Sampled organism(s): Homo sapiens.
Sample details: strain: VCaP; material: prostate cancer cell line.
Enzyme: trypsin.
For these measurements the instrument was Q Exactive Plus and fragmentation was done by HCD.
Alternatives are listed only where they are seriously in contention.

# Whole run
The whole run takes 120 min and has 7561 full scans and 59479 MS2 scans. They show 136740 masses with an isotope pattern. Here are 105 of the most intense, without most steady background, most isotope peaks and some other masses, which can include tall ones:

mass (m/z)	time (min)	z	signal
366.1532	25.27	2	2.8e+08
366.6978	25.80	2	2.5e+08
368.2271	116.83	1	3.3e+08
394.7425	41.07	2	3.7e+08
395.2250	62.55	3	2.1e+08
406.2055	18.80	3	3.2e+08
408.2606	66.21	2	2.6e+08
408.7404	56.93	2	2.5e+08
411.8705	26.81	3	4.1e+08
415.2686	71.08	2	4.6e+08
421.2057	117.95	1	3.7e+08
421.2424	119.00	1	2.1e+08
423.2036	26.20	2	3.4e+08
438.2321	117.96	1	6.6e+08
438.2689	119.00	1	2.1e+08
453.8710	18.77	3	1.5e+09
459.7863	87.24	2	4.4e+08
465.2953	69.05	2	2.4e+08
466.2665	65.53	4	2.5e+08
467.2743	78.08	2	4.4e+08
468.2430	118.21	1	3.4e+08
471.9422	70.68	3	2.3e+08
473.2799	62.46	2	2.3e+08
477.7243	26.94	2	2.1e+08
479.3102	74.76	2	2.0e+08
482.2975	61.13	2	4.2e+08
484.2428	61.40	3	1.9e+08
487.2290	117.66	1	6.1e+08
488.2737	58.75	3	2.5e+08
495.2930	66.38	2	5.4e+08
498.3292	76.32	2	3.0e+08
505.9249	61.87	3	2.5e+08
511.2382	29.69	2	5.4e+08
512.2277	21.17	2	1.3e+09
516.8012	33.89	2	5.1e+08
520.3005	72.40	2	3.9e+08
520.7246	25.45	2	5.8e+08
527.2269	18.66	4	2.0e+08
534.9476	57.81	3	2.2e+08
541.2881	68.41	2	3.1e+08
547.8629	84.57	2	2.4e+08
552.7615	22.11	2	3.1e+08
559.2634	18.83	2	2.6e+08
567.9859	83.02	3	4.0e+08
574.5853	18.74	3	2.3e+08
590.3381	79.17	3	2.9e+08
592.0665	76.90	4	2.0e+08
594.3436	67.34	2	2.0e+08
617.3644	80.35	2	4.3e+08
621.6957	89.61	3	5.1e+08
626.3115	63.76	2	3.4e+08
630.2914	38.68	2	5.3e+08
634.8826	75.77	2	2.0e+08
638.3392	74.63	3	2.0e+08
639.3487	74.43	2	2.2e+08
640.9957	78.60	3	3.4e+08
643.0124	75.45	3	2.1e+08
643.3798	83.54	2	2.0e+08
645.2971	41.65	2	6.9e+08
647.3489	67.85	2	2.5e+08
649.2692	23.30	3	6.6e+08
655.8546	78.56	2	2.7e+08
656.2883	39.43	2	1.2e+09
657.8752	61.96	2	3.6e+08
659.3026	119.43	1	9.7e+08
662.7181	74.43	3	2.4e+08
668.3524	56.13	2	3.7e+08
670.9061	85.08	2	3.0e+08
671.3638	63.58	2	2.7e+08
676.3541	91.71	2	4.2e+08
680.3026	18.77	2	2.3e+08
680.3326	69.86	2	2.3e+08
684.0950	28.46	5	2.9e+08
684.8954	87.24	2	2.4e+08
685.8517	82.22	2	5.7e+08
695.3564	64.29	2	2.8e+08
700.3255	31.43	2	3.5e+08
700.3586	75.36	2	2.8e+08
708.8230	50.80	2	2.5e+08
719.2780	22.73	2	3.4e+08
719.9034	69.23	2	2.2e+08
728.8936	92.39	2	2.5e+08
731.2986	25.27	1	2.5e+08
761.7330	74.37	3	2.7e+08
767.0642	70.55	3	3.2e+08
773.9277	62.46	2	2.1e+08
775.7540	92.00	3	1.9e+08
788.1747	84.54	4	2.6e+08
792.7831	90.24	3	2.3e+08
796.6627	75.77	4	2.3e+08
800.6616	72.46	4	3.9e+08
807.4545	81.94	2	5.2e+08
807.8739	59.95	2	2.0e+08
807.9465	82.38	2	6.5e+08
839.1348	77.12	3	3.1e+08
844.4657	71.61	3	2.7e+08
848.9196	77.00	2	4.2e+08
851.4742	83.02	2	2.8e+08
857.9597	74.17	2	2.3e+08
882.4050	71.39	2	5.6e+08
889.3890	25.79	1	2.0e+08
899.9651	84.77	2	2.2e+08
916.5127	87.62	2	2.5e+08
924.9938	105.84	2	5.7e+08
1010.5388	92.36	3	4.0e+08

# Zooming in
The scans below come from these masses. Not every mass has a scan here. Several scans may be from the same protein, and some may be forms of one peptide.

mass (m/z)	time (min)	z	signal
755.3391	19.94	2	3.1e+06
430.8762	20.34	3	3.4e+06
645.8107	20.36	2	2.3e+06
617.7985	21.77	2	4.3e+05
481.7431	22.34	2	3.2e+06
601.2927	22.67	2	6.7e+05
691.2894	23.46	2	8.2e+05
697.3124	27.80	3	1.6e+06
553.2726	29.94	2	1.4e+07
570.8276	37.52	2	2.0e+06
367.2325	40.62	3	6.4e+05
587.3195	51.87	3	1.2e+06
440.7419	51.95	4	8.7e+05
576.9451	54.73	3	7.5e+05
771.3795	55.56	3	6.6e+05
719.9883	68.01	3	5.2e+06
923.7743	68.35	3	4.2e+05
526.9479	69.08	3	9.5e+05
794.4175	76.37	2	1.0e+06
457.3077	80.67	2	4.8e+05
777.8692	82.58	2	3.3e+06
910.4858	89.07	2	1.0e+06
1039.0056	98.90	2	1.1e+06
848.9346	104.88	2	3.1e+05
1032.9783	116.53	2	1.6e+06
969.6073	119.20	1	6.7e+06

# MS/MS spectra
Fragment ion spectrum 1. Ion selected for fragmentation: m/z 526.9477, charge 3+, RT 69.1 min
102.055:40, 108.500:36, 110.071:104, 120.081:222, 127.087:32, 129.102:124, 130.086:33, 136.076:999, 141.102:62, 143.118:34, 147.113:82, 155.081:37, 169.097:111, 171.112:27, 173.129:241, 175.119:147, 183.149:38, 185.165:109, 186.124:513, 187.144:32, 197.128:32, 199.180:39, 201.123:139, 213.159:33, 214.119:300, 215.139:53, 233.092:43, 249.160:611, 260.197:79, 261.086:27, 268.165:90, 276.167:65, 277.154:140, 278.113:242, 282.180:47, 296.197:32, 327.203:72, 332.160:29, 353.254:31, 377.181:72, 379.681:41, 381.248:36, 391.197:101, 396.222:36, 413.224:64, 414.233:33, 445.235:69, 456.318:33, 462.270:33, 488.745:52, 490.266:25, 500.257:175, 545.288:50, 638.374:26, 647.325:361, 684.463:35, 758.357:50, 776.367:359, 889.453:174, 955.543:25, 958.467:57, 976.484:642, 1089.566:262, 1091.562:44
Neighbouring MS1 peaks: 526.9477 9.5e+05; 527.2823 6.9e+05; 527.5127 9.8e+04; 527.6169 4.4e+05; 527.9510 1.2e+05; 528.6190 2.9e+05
Suggested sequence: LYNVISLEFSHTR
ID confidence: 0.99
Protein: Lysine-specific demethylase 2A (KDM2A, Q9Y2K7)
Peak annotations: 136.076 imm(Y), 976.484 y8, 249.160 a2, 186.124 int. NV-28, 647.325 y5, 776.367 y6, 214.119 int. NV, 1089.566 y9, 278.113 int. YN, 173.129 int. IS-28, 120.081 imm(F), 500.257 y4, 889.453 y7, 175.119 y1, 277.154 b2, 201.123 int. IS, 185.165 int. VI-28, 110.071 imm(H), 391.197 b3, 327.203 int. NVI, 377.181 int. YNV, 276.167 y2, 413.224 y3, 958.467 y8-18, 488.745 y8^2+, 758.357 y6-18, 545.288 y9^2+, 379.681 y6-18^2+, 102.055 imm(E), 414.233 int. NVIS, 462.270 a4, 213.159 int. VI, 490.266 b4

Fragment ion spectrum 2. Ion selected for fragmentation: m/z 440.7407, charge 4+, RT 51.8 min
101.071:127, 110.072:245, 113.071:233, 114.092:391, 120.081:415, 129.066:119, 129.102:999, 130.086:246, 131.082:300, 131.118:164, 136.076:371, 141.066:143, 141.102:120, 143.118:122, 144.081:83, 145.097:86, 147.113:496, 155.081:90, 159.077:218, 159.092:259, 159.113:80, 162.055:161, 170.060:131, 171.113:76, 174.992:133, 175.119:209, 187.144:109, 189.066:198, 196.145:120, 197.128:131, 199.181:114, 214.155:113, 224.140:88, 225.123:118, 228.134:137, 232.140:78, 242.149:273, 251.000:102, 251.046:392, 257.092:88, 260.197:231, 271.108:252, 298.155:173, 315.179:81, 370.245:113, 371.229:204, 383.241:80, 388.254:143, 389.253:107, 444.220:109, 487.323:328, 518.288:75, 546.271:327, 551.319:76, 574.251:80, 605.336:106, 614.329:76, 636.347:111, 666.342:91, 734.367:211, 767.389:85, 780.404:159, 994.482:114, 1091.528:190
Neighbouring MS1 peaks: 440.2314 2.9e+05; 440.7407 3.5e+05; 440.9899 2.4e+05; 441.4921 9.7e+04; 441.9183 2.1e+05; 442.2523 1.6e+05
Suggested sequence: IQLWKPPYTDENKK
ID confidence: 0.99
Protein: NEDD8 ultimate buster 1 (NUB1, Q9Y5A7)
Peak annotations: 129.102 y1-18, 147.113 y1, 136.076 imm(Y), 546.271 y9^2+, 242.149 b2, 159.092 imm(W), 130.086 y1-17, 734.367 y6, 1091.528 y9, 101.071 imm(Q), 225.123 b2-17, 994.482 y8, 214.155 a2, 389.253 y3, 224.140 b2-18, 574.251 int. PPYTD, 518.288 y4

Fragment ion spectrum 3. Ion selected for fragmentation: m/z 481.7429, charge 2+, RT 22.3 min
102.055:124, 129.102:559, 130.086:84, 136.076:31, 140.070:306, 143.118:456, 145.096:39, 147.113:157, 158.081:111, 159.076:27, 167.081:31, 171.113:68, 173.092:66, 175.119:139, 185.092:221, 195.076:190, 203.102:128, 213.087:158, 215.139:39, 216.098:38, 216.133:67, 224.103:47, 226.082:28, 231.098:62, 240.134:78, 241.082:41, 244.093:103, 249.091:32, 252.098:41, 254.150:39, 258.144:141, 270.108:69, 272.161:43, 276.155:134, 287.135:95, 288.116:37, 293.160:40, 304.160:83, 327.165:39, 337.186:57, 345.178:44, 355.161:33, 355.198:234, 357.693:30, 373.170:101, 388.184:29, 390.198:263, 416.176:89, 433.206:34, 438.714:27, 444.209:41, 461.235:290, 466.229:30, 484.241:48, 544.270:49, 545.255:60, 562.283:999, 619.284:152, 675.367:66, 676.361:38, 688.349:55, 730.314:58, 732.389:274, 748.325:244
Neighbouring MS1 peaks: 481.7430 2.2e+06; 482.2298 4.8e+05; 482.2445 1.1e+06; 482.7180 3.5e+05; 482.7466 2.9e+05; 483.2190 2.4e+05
Suggested sequence: ETGITANEK
ID confidence: 0.99
Protein: N(6)-adenosine-methyltransferase non-catalytic subunit METTL14 (METTL14, Q9HCE5)
Peak annotations: 562.283 y5, 129.102 y1-18, 143.118 int. GI-28, 461.235 y4, 732.389 y7, 390.198 y3, 213.087 b2-18, 147.113 y1, 258.144 y2-18, 276.155 y2, 203.102 a2, 102.055 a1, 244.093 int. NE, 373.170 y3-17, 287.135 int. TAN, 416.176 int. TANE, 130.086 y1-17, 270.108 b3-18, 171.113 int. GI, 675.367 y6, 173.092 int. TA, 231.098 b2, 545.255 y5-17, 544.270 y5-18, 484.241 b5-18, 272.161 int. TGI, 444.209 y4-17, 254.150 int. TGI-18, 145.096 int. TA-28, 215.139 int. IT, 216.098 int. NE-28, 288.116 b3, 357.693 y7-18^2+, 226.082 int. NE-18, 159.076 int. TG

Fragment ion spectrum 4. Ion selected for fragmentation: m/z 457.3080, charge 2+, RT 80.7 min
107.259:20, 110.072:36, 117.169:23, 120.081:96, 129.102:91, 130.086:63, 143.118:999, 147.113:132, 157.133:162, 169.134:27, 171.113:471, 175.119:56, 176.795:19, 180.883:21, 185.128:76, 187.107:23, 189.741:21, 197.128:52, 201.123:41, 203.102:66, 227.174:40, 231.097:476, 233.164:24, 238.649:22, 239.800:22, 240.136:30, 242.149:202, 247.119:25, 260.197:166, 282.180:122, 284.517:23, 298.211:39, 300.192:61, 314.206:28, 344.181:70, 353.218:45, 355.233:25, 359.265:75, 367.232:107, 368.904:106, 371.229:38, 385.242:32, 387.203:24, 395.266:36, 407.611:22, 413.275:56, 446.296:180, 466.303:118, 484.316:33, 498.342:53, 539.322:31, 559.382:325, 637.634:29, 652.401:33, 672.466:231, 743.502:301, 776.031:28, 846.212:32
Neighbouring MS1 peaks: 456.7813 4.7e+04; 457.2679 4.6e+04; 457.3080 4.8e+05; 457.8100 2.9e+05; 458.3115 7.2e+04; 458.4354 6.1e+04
Suggested sequence: GLAILSVIK
ID confidence: 0.99
Protein: SH3 domain-containing YSC84-like protein 1 (SH3YL1, Q96HL8)
Peak annotations: 143.118 a2, 171.113 b2, 559.382 y5, 743.502 y7, 672.466 y6, 242.149 b3, 446.296 y4, 260.197 y2, 157.133 int. LA-28, 147.113 y1, 282.180 int. LSV-18, 129.102 y1-18, 185.128 int. LA, 359.265 y3, 130.086 y1-17, 300.192 int. LSV, 413.275 int. ILSV, 201.123 int. LS, 227.174 int. IL, 298.211 int. LAI, 385.242 int. AILS, 314.206 int. ILS, 355.233 b4, 187.107 int. SV

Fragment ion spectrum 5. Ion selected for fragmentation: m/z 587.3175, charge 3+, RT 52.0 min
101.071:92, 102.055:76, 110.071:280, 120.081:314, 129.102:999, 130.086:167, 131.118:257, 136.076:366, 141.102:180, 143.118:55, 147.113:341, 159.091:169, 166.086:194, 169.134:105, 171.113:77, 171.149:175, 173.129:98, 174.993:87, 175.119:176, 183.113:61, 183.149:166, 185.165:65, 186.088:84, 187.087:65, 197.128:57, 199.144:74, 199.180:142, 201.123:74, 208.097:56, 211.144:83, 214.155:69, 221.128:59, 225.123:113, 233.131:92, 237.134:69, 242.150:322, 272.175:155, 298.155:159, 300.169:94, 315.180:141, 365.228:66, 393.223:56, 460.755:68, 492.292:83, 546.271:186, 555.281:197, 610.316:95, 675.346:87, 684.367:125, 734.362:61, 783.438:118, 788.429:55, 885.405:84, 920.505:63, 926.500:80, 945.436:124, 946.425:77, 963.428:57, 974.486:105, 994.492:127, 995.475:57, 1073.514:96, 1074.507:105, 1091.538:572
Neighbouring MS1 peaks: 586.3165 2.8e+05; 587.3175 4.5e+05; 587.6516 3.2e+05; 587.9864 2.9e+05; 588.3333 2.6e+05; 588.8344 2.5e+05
The same neutral mass as scan 2, in a different charge state and at about the same time. The peaks in common include that scan's b2, y1, y6, y8, y9 and y9^2+.
Suggested sequence: IQLWKPPYTDENKK
ID confidence: 0.90
Protein: NEDD8 ultimate buster 1 (NUB1, Q9Y5A7)
Peak annotations: 129.102 y1-18, 1091.538 y9, 136.076 imm(Y), 147.113 y1, 242.150 b2, 546.271 y9^2+, 159.091 imm(W), 130.086 y1-17, 994.492 y8, 225.123 b2-17, 1074.507 y9-17, 1073.514 y9-18, 610.316 y10^2+, 101.071 imm(Q), 102.055 imm(E), 214.155 a2, 734.362 y6

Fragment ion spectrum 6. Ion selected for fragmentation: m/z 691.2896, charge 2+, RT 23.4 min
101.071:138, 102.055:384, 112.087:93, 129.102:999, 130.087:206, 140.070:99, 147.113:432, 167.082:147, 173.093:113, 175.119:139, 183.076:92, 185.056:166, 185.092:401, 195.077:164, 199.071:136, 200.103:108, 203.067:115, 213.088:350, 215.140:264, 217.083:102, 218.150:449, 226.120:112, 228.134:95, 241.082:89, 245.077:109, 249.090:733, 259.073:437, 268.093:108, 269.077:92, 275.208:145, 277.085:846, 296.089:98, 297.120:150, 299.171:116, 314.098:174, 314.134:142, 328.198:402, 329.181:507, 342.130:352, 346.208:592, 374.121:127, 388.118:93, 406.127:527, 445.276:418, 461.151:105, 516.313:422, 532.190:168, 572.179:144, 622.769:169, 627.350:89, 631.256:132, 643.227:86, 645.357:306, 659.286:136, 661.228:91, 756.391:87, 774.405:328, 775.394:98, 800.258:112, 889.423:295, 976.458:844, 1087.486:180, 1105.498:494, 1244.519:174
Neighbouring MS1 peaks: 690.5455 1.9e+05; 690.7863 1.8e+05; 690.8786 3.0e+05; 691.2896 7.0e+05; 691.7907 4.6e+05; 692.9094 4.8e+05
Suggested sequence: M[Oxidation]EESDEEAVQAK
ID confidence: 0.90
Protein: Lysine-specific demethylase 2A (KDM2A, Q9Y2K7)
Peak annotations: 129.102 y1-18, 277.085 b2, 976.458 y9, 249.090 a2, 346.208 y3, 406.127 b3, 329.181 y3-17, 1105.498 y10, 218.150 y2, 259.073 b2-18, 147.113 y1, 516.313 y5, 445.276 y4, 328.198 y3-18, 102.055 imm(E), 342.130 b3-64, 213.088 b2-64, 774.405 y7, 645.357 y6, 889.423 y8, 130.087 y1-17, 1087.486 y10-18, 185.056 int. SD-18, 101.071 imm(Q), 199.071 int. ES-18, 374.121 int. DEE, 299.171 int. AVQ, 203.067 int. SD, 245.077 int. DE, 200.103 int. QA, 461.151 int. EESD, 217.083 int. ES, 228.134 int. VQ, 388.118 b3-18, 627.350 y6-18, 756.391 y7-18

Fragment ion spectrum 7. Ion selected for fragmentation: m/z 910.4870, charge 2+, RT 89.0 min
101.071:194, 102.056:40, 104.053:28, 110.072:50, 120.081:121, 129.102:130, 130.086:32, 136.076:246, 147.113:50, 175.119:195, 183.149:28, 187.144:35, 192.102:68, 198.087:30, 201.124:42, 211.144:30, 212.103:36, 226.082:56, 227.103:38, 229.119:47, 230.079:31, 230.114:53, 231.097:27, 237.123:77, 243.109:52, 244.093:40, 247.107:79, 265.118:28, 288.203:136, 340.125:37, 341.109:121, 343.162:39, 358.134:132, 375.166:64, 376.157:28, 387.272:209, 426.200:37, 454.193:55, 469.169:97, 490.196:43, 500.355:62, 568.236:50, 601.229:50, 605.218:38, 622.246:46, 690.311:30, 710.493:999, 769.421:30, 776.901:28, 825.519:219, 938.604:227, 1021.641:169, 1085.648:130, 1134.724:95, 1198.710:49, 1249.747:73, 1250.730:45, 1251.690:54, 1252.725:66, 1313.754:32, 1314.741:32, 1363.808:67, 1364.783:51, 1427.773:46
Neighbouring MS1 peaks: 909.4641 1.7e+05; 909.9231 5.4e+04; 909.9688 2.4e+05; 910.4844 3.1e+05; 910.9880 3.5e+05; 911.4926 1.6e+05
Suggested sequence: YTQNDLM[Oxidation]IDPLIVLR
ID confidence: 0.99
Protein: Integrator complex subunit 2 (INTS2, Q9H0H0)
Peak annotations: 710.493 y6, 136.076 imm(Y), 938.604 y8, 825.519 y7, 387.272 y3, 175.119 y1, 101.071 imm(Q), 1021.641 y9-64, 288.203 y2, 358.134 int. QND, 1085.648 y9, 1134.724 y10-64, 247.107 b2-18, 237.123 a2, 1249.747 y11-64, 375.166 b3-18, 500.355 y4, 230.114 int. TQ, 243.109 int. QN, 229.119 int. DL, 622.246 b5, 490.196 b4-17, 201.124 int. DL-28, 343.162 int. NDL, 605.218 b5-17, 212.103 int. TQ-18, 1313.754 y11, 769.421 y13-18^2+, 211.144 int. PL, 265.118 b2, 104.053 imm(M), 183.149 int. PL-28

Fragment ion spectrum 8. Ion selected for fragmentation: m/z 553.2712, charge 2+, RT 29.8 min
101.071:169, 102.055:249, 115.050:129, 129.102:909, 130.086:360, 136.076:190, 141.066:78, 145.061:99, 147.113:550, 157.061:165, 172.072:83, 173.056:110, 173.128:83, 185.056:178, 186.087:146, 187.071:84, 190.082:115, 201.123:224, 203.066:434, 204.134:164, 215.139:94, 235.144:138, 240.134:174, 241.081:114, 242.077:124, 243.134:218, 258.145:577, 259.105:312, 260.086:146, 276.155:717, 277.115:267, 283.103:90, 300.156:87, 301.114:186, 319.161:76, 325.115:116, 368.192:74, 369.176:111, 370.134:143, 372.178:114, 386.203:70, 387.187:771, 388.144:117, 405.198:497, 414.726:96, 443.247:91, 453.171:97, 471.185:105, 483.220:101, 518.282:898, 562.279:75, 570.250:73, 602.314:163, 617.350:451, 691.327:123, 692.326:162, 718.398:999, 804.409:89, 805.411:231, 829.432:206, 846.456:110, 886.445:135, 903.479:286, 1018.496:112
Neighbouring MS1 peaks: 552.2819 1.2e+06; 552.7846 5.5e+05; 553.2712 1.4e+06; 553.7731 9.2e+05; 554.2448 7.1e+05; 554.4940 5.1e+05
Suggested sequence: no confident match

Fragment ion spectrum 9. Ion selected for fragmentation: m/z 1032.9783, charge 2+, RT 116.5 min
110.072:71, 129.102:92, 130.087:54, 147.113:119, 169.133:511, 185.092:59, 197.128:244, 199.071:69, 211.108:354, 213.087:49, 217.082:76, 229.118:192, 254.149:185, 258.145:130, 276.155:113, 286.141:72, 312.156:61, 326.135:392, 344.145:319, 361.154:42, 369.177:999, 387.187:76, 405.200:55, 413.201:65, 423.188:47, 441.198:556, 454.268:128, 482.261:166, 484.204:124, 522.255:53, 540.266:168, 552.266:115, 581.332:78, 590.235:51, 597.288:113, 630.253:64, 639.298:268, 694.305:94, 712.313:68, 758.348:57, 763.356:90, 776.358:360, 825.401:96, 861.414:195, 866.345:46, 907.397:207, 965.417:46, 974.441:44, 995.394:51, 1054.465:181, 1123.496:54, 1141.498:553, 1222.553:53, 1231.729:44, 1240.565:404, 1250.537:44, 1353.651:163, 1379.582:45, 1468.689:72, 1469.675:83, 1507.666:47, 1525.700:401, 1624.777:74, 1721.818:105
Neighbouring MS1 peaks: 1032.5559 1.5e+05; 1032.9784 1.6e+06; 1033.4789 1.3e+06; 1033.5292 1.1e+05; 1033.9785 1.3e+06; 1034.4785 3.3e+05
Suggested sequence: [Formyl]-VTDPVGDIVSFMHSFEEK
ID confidence: 0.85
Protein: FAS-associated factor 2 (FAF2, Q96CS3)
Peak annotations: 369.177 int. DPVG, 441.198 b4, 1141.498 y9, 169.133 int. PV-28, 1240.565 y10, 1525.700 y13, 326.135 b3-18, 776.358 y6, 211.108 b2-18, 344.145 b3, 639.298 y5, 197.128 int. PV, 907.397 y7, 861.414 y15^2+, 229.118 b2, 254.149 int. PVG, 1054.465 y8, 540.266 b5, 482.261 int. PVGDI, 1353.651 y11, 258.145 y2-18, 147.113 y1, 552.266 y4, 276.155 y2, 597.288 b6, 1721.818 y15, 825.401 b8, 694.305 b7-18, 129.102 y1-18, 763.356 y13^2+, 581.332 int. PVGDIV, 217.082 int. TD, 387.187 y3-18, 1624.777 y14, 286.141 int. GDI, 1468.689 y12, 110.072 imm(H), 199.071 int. TD-18, 712.313 b7, 413.201 a4, 312.156 int. DPV, 185.092 int. DP-28, 758.348 y6-18, 405.200 y3, 130.087 y1-17, 1123.496 y9-18, 522.255 b5-18, 1222.553 y10-18, 213.087 int. DP, 423.188 b4-18

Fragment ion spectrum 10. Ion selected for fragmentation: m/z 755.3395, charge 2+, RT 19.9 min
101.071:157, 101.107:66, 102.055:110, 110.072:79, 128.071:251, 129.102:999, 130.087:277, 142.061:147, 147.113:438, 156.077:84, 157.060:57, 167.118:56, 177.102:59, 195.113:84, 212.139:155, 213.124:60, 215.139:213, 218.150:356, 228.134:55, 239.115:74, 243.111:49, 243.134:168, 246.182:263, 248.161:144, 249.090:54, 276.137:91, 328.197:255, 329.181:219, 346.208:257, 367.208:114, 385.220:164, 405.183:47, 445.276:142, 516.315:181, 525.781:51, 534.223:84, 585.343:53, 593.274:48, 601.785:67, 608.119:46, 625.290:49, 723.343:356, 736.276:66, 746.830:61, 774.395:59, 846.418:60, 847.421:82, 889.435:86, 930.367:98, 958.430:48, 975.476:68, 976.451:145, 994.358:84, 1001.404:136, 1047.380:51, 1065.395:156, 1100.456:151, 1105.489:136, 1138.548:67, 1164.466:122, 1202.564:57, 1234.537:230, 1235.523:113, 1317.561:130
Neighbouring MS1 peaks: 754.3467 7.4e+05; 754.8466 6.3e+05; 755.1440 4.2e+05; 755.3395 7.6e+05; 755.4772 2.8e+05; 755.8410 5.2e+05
Relative to scan 6, this peptide measures about 128.10 Da heavier. Shared peaks include that scan's y2, y3, y4, y5, y7, y8, y9 and y10. Moved by the same mass: that scan's b2 to 405.183 (b3 here), b3 to 534.223 (b4 here).
Suggested sequence: KM[Oxidation]EESDEEAVQAK
ID confidence: 0.99
Protein: Lysine-specific demethylase 2A (KDM2A, Q9Y2K7)
Peak annotations: 129.102 y1-18, 147.113 y1, 723.343 parent-64^2+, 218.150 y2, 130.087 y1-17, 346.208 y3, 328.197 y3-18, 1234.537 y11, 329.181 y3-17, 516.315 y5, 101.071 imm(Q), 1065.395 b9, 212.139 b2-64, 976.451 y9, 445.276 y4, 1001.404 b9-64, 1105.489 y10, 1164.466 b10, 102.055 imm(E), 930.367 b8-64, 276.137 b2, 889.435 y8, 534.223 b4, 994.358 b8, 101.107 a1, 736.276 b6, 746.830 parent-17^2+, 774.395 y7, 1047.380 b9-18, 958.430 y9-18, 405.183 b3

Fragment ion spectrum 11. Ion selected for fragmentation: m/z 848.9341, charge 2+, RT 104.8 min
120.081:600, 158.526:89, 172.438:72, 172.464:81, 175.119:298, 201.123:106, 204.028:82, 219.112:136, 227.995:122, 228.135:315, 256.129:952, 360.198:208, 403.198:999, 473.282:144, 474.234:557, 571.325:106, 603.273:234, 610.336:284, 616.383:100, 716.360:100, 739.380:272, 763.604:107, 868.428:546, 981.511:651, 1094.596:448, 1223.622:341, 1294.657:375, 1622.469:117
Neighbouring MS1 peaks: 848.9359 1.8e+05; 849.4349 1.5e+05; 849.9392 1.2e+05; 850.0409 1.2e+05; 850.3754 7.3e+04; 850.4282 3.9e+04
Suggested sequence: [Formyl]-NLFAEIIEEHLANR
ID confidence: 0.90
Protein: Histone PARylation factor 1 (HPF1, Q9NWY4)
Peak annotations: 403.198 b3, 256.129 b2, 981.511 y8, 120.081 imm(F), 474.234 b4, 868.428 y7, 1094.596 y9, 1294.657 y11, 1223.622 y10, 228.135 a2, 175.119 y1, 610.336 y5, 739.380 y6, 603.273 b5, 360.198 y3, 473.282 y4, 219.112 int. FA, 716.360 b6

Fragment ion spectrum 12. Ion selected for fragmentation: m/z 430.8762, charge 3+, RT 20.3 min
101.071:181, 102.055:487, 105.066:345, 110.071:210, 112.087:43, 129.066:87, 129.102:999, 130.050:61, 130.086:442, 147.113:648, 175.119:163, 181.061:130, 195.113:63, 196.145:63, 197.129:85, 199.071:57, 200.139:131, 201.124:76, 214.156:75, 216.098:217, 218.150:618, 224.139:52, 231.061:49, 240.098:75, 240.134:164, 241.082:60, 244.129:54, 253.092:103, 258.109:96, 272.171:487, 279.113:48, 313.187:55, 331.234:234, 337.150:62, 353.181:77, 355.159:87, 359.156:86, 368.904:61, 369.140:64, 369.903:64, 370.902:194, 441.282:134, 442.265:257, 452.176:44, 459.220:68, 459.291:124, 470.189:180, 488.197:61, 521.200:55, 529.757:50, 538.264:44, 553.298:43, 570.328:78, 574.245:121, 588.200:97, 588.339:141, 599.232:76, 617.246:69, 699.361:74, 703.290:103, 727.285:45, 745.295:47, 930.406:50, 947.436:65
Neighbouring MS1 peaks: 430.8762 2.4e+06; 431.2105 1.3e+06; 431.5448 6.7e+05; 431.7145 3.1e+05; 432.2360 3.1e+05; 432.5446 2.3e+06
Suggested sequence: SQKDDEEQIAK
ID confidence: 0.99
Protein: ESF1 homolog (ESF1, Q9H501)
Peak annotations: 129.102 y1-18, 147.113 y1, 218.150 y2, 102.055 imm(E), 130.086 y1-17, 442.265 y4-17, 331.234 y3, 216.098 b2, 101.071 imm(Q), 588.339 y5, 441.282 y4-18, 200.139 y2-18, 459.291 y4, 574.245 b5, 703.290 b6, 359.156 int. KDD, 570.328 y5-18, 201.124 y2-17, 699.361 y6-18, 459.220 b4, 947.436 y8, 488.197 int. KDDE, 199.071 b2-17, 313.187 int. QIA, 930.406 y8-17, 529.757 y9-17^2+, 279.113 b5-17^2+, 538.264 y9^2+

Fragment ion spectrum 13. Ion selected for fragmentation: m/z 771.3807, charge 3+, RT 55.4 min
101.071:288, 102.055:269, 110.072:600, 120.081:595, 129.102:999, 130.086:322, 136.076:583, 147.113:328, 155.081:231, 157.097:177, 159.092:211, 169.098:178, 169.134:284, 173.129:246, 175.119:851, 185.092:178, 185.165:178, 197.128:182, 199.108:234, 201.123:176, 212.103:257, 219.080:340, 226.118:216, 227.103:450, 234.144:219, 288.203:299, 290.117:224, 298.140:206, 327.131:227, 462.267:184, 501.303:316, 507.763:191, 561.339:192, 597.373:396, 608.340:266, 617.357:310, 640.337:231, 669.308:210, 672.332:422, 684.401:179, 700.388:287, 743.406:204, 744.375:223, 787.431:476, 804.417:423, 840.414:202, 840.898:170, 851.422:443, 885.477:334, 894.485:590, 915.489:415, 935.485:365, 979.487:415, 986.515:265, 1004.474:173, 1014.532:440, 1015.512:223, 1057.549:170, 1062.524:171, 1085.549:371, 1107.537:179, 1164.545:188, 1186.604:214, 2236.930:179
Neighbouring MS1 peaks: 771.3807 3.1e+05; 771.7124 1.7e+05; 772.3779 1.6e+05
Suggested sequence: LRDVLSSNEATM[Oxidation]QSM[Oxidation]ESLLR
ID confidence: 0.99
Protein: Myomegalin (PDE4DIP, Q5VU43)
Peak annotations: 175.119 y1, 787.431 y7-64, 851.422 y7, 1014.532 b9, 979.487 y8, 915.489 y8-64, 597.373 b5, 1085.549 b10, 885.477 b8, 617.357 y5, 288.203 y2, 101.071 imm(Q), 102.055 imm(E), 1186.604 b11, 507.763 b9^2+, 684.401 b6, 1062.524 y9-64

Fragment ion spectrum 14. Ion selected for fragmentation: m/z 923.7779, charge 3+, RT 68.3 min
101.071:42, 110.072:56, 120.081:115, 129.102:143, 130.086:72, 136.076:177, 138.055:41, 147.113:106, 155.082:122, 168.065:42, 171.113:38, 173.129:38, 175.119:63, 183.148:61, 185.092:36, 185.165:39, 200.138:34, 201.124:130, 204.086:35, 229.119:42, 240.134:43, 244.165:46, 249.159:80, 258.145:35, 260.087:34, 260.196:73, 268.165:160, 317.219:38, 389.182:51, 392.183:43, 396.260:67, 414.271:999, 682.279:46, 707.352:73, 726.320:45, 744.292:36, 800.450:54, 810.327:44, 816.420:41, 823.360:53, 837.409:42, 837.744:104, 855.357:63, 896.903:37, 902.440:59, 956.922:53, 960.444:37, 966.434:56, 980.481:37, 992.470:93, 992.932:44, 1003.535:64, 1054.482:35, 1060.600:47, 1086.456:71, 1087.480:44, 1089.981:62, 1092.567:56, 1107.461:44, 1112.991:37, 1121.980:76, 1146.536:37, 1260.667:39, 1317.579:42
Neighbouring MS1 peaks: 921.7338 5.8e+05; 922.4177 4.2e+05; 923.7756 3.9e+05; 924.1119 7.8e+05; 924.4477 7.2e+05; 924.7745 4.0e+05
Suggested sequence: GSDPSTHQRPPSEM[Oxidation]ADFLSDAIPGLK
ID confidence: 0.90
Protein: TBC1 domain family member 15 (TBC1D15, Q8TC07)
Peak annotations: 414.271 y4, 268.165 int. IPG, 129.102 y1-18, 201.124 int. LS, 155.082 int. PG, 120.081 imm(F), 147.113 y1, 837.744 y23^3+ iso1, 1121.980 b21^2+, 260.196 y2, 707.352 int. PSTHQR, 130.086 y1-17, 1086.456 b20^2+, 396.260 y4-18, 855.357 b16^2+, 902.440 y17^2+, 966.434 b9, 110.072 imm(H), 800.450 y8, 1060.600 y10, 682.279 b7, 810.327 b8, 837.409 y23^3+, 101.071 imm(Q), 173.129 int. LS-28, 317.219 y3, 171.113 int. GL, 980.481 y18^2+, 1112.991 b21-18^2+, 185.092 int. PS, 260.087 b3

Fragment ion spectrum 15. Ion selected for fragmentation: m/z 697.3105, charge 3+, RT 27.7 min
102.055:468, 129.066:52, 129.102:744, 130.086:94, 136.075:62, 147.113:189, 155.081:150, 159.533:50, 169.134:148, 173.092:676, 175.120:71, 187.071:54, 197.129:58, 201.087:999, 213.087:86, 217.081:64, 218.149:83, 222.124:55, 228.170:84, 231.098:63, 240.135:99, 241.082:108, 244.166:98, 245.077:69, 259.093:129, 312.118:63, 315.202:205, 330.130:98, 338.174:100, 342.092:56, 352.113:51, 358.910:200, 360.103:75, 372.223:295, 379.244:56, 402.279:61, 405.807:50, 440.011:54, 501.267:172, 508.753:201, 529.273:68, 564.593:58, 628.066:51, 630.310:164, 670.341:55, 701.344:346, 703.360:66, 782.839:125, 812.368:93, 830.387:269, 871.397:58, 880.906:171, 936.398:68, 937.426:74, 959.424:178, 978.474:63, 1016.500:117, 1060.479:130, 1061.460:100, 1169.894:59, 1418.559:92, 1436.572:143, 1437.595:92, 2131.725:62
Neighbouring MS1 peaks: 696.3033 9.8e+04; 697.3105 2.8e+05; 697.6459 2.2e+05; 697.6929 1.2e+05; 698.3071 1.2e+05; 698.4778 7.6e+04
Suggested sequence: AEEPVKSEC[Carbamidomethyl]TEEAEEGPAK
ID confidence: 0.99
Protein: Nuclear receptor corepressor 2 (NCOR2, Q9Y618)
Peak annotations: 201.087 b2, 129.102 y1-18, 173.092 a2, 102.055 imm(E), 701.344 y7, 372.223 y4, 830.387 y8, 315.202 y3, 147.113 y1, 959.424 y9, 501.267 y5, 880.906 y16^2+, 630.310 y6, 155.081 int. GP, 169.134 int. PV-28, 1436.572 y13, 1060.479 y10, 259.093 int. EE, 782.839 y14^2+, 241.082 int. EE-18, 330.130 b3, 130.086 y1-17, 812.368 y8-18, 1418.559 y13-18, 213.087 int. TE-18, 228.170 int. VK, 218.149 y2, 217.081 int. SE, 312.118 b3-18, 231.098 int. TE, 197.129 int. PV, 187.071 int. EG

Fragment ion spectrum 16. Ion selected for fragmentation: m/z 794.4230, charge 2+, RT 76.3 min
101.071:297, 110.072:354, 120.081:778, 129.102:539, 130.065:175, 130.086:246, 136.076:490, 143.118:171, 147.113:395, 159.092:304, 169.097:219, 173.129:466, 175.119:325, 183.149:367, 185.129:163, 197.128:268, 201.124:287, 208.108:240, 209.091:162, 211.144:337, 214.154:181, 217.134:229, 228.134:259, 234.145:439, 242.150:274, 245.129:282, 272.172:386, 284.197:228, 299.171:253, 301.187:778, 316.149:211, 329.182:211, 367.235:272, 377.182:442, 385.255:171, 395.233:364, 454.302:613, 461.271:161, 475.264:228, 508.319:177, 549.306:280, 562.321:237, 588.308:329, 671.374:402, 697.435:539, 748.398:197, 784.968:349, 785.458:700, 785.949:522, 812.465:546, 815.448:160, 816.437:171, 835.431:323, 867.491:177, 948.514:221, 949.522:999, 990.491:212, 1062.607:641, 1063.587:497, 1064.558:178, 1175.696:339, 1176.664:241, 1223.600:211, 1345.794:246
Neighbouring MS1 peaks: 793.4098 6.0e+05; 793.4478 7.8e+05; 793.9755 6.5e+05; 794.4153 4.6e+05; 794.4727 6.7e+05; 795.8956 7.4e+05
Suggested sequence: QPVSLDLSWTNISK
ID confidence: 0.99
Protein: Lysine-specific demethylase 2A (KDM2A, Q9Y2K7) (or a close relative)
Peak annotations: 129.102 y1-18, 234.145 y2, 147.113 y1, 835.431 y7, 159.092 imm(W), 101.071 a1, 130.086 y1-17, 208.108 b2-18, 562.321 y5, 948.514 y8, 1223.600 b11-18, 748.398 y6, 209.091 b2-17, 461.271 y4

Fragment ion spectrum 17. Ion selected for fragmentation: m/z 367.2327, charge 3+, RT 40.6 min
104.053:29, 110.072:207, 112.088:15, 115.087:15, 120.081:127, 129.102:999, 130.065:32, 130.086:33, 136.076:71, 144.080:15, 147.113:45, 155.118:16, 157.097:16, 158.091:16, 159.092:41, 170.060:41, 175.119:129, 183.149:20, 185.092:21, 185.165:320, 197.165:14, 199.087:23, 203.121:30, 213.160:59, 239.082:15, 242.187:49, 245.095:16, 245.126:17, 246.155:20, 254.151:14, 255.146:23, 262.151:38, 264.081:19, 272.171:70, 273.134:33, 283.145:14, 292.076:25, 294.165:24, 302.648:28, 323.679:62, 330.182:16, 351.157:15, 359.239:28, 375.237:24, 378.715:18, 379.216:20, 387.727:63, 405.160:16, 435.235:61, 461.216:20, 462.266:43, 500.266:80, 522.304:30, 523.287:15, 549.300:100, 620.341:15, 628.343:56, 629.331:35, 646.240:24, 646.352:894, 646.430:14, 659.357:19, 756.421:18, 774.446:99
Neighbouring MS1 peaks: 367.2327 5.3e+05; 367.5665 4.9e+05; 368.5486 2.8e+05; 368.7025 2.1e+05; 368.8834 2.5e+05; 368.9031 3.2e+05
Suggested sequence: IVIKPSSLSR
ID confidence: 0.99
Protein: Integrator complex subunit 2 (INTS2, Q9H0H0)
Peak annotations: 646.352 y6, 185.165 a2, 175.119 y1, 549.300 y5, 774.446 y7, 387.727 y7^2+, 323.679 y6^2+, 213.160 b2, 628.343 y6-18, 242.187 int. IK, 462.266 y4, 262.151 y2, 629.331 y6-17, 375.237 y3, 185.092 int. PS, 379.216 y7-17^2+, 245.126 y2-17, 158.091 y1-17, 157.097 int. PS-28, 112.088 imm(R-17)

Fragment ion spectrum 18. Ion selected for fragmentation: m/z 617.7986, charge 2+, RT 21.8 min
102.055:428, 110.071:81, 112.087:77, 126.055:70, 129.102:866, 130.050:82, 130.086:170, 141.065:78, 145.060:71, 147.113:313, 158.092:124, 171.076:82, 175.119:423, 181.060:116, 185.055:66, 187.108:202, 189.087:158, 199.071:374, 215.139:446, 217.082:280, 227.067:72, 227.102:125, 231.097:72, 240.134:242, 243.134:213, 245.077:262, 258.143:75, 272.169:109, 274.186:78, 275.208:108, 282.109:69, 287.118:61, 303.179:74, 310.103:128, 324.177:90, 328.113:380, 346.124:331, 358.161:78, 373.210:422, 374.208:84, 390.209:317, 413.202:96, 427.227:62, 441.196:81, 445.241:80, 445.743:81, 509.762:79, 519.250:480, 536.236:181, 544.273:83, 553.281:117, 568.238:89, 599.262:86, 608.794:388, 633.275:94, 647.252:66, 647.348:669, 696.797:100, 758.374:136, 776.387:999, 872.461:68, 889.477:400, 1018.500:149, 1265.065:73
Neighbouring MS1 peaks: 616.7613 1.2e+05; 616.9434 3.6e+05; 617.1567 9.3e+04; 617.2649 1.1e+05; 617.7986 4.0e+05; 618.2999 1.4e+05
Suggested sequence: ESEIEKESQR
ID confidence: 0.99
Protein: ESF1 homolog (ESF1, Q9H501)
Peak annotations: 776.387 y6, 647.348 y5, 519.250 y4, 215.139 int. EI-28, 102.055 a1, 175.119 y1, 889.477 y7, 608.794 parent-18^2+, 328.113 b3-18, 199.071 b2-18, 346.124 b3, 390.209 y3, 217.082 b2, 240.134 int. EK-18, 243.134 int. EI, 189.087 a2, 758.374 y6-18, 158.092 y1-17, 553.281 y9^2+, 324.177 y5^2+, 544.273 y9-18^2+, 441.196 b4-18, 445.743 y7^2+ iso1, 445.241 y7^2+, 509.762 y8^2+, 112.087 imm(R-17), 258.143 int. EK, 303.179 y2

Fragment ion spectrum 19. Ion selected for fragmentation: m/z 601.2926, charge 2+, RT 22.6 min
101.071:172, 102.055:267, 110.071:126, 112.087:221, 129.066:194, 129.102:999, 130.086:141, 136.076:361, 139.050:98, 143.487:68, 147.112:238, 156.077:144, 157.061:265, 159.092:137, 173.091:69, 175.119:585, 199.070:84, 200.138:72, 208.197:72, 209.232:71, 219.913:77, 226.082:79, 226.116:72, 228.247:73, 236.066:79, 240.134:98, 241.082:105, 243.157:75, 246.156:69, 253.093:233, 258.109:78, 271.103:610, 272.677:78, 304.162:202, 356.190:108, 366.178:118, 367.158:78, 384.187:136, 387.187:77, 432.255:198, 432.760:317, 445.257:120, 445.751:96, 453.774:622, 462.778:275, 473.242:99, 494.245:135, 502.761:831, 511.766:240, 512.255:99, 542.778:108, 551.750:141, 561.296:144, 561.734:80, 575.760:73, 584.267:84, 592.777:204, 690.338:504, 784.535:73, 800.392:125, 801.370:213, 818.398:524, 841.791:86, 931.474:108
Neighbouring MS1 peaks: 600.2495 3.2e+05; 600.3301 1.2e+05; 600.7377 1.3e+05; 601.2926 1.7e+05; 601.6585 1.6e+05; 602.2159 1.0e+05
Suggested sequence: [Formyl]-QNLQEEKER
ID confidence: 0.85
Protein: FAS-associated factor 2 (FAF2, Q96CS3)
Peak annotations: 271.103 b2, 175.119 y1, 818.398 y6, 690.338 y5, 102.055 imm(E), 157.061 b1, 253.093 b2-18, 112.087 imm(R-17), 801.370 y6-17, 592.777 parent-17^2+, 304.162 y2, 432.255 y3, 129.066 a1, 101.071 imm(Q), 561.296 y4, 384.187 b3, 800.392 y6-18, 366.178 b3-18, 931.474 y7, 356.190 a3, 367.158 b3-17, 387.187 int. EEK

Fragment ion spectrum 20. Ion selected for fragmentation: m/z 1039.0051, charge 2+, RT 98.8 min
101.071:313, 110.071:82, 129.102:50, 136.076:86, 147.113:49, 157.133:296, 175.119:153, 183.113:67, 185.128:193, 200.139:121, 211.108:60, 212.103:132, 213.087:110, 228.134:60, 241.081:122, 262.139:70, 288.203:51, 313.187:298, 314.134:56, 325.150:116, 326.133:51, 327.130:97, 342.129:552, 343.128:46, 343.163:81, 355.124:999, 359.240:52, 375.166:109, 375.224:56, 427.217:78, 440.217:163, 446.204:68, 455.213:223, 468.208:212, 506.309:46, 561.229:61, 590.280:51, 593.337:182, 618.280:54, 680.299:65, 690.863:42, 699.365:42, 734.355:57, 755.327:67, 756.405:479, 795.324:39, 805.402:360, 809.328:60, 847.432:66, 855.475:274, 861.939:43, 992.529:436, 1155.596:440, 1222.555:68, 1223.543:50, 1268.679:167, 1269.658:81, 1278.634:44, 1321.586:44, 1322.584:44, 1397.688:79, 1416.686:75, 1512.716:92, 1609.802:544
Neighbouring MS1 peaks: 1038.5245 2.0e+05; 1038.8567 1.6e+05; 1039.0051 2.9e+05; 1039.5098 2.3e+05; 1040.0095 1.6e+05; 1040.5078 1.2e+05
Suggested sequence: [Gln->pyro-Glu]-QENLPDEIYHVYSFALR
ID confidence: 0.99
Protein: N-terminal Xaa-Pro-Lys N-methyltransferase 1 (NTMT1, Q9BV86)
Peak annotations: 355.124 b3, 342.129 int. PDE, 1609.802 y13, 756.405 y6, 1155.596 y9, 992.529 y8, 805.402 y13^2+, 101.071 imm(Q), 157.133 int. AL-28, 855.475 y7, 455.213 int. LPDE, 468.208 b4, 185.128 int. AL, 593.337 y5, 1268.679 y10, 440.217 a4, 175.119 y1, 241.081 b2, 200.139 int. NL-28, 213.087 a2, 327.130 a3, 136.076 imm(Y), 110.071 imm(H), 1222.555 b10, 680.299 b6, 228.134 int. NL, 809.328 b7, 618.280 int. PDEIY, 359.240 y3, 288.203 y2, 506.309 y4, 861.939 y14^2+, 699.365 y11^2+

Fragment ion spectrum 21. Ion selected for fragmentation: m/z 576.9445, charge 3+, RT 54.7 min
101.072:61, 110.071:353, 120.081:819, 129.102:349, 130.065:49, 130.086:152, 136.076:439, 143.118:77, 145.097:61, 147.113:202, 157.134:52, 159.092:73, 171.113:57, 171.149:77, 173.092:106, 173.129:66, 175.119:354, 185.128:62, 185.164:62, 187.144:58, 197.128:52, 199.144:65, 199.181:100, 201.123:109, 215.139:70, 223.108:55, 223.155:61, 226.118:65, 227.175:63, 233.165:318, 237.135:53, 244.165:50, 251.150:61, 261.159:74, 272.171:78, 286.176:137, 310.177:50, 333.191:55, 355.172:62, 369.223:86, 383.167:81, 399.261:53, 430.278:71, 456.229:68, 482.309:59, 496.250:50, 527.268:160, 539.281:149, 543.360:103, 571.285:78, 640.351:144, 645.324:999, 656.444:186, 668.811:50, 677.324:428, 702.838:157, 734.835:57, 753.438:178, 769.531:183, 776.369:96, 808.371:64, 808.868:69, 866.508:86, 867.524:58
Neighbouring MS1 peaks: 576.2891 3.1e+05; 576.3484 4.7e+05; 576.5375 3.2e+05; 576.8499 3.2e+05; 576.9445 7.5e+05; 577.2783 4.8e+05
Suggested sequence: IFDPDRYQM[Oxidation]VIC[Carbamidomethyl]R
ID confidence: 0.90
Protein: EPM2A-interacting protein 1 (EPM2AIP1, Q7L775)
Peak annotations: 645.324 y10-64^2+, 120.081 imm(F), 136.076 imm(Y), 677.324 y10^2+, 175.119 y1, 233.165 a2, 702.838 y11-64^2+, 539.281 y8-64^2+, 776.369 y12-64^2+, 571.285 y8^2+, 261.159 b2, 808.868 y12^2+ iso1, 808.371 y12^2+, 101.072 imm(Q), 734.835 y11^2+, 668.811 y10-17^2+

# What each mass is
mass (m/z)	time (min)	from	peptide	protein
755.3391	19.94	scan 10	KM[Oxidation]EESDEEAVQAK	KDM2A
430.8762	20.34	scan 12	SQKDDEEQIAK	ESF1
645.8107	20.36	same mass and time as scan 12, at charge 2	SQKDDEEQIAK	ESF1
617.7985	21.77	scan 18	ESEIEKESQR	ESF1
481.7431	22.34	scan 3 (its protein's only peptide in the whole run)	ETGITANEK	METTL14 (rests on one peptide)
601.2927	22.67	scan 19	[Formyl]-QNLQEEKER	FAF2
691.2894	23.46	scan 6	M[Oxidation]EESDEEAVQAK	KDM2A
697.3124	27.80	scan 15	AEEPVKSEC[Carbamidomethyl]TEEAEEGPAK	NCOR2
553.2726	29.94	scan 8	no label	-
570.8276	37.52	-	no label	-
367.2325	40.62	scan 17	IVIKPSSLSR	INTS2
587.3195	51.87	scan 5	IQLWKPPYTDENKK	NUB1
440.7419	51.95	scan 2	IQLWKPPYTDENKK	NUB1
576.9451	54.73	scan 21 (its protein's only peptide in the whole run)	IFDPDRYQM[Oxidation]VIC[Carbamidomethyl]R	EPM2AIP1 (rests on one peptide)
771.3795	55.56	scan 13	LRDVLSSNEATM[Oxidation]QSM[Oxidation]ESLLR	PDE4DIP
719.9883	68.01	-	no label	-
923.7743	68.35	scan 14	GSDPSTHQRPPSEM[Oxidation]ADFLSDAIPGLK	TBC1D15
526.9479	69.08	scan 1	LYNVISLEFSHTR	KDM2A
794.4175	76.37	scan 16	QPVSLDLSWTNISK	KDM2A (or a close relative)
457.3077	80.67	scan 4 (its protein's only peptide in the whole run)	GLAILSVIK	SH3YL1 (rests on one peptide)
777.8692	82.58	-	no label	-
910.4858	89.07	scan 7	YTQNDLM[Oxidation]IDPLIVLR	INTS2
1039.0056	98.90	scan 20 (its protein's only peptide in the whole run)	[Gln->pyro-Glu]-QENLPDEIYHVYSFALR	NTMT1 (rests on one peptide)
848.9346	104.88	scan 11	[Formyl]-NLFAEIIEEHLANR	HPF1
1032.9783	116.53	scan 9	[Formyl]-VTDPVGDIVSFMHSFEEK	FAF2
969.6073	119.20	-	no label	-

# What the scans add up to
- Scans 1, 6, 10 and 16: 4 peptides of Lysine-specific demethylase 2A (KDM2A, Q9Y2K7). These scans cover residues 140-152, 688-700 and 953-966 of its 1162 residues. 1 of the peptides could also come from a close relative.
- Scans 7 and 17: 2 peptides of Integrator complex subunit 2 (INTS2, Q9H0H0). These scans cover residues 507-516 and 848-862 of its 1204 residues.
- Scans 9 and 19: 2 peptides of FAS-associated factor 2 (FAF2, Q96CS3). These scans cover residues 129-146 and 337-345 of its 445 residues.
- Scans 12 and 18: 2 peptides of ESF1 homolog (ESF1, Q9H501). These scans cover residues 571-581 and 812-821 of its 851 residues.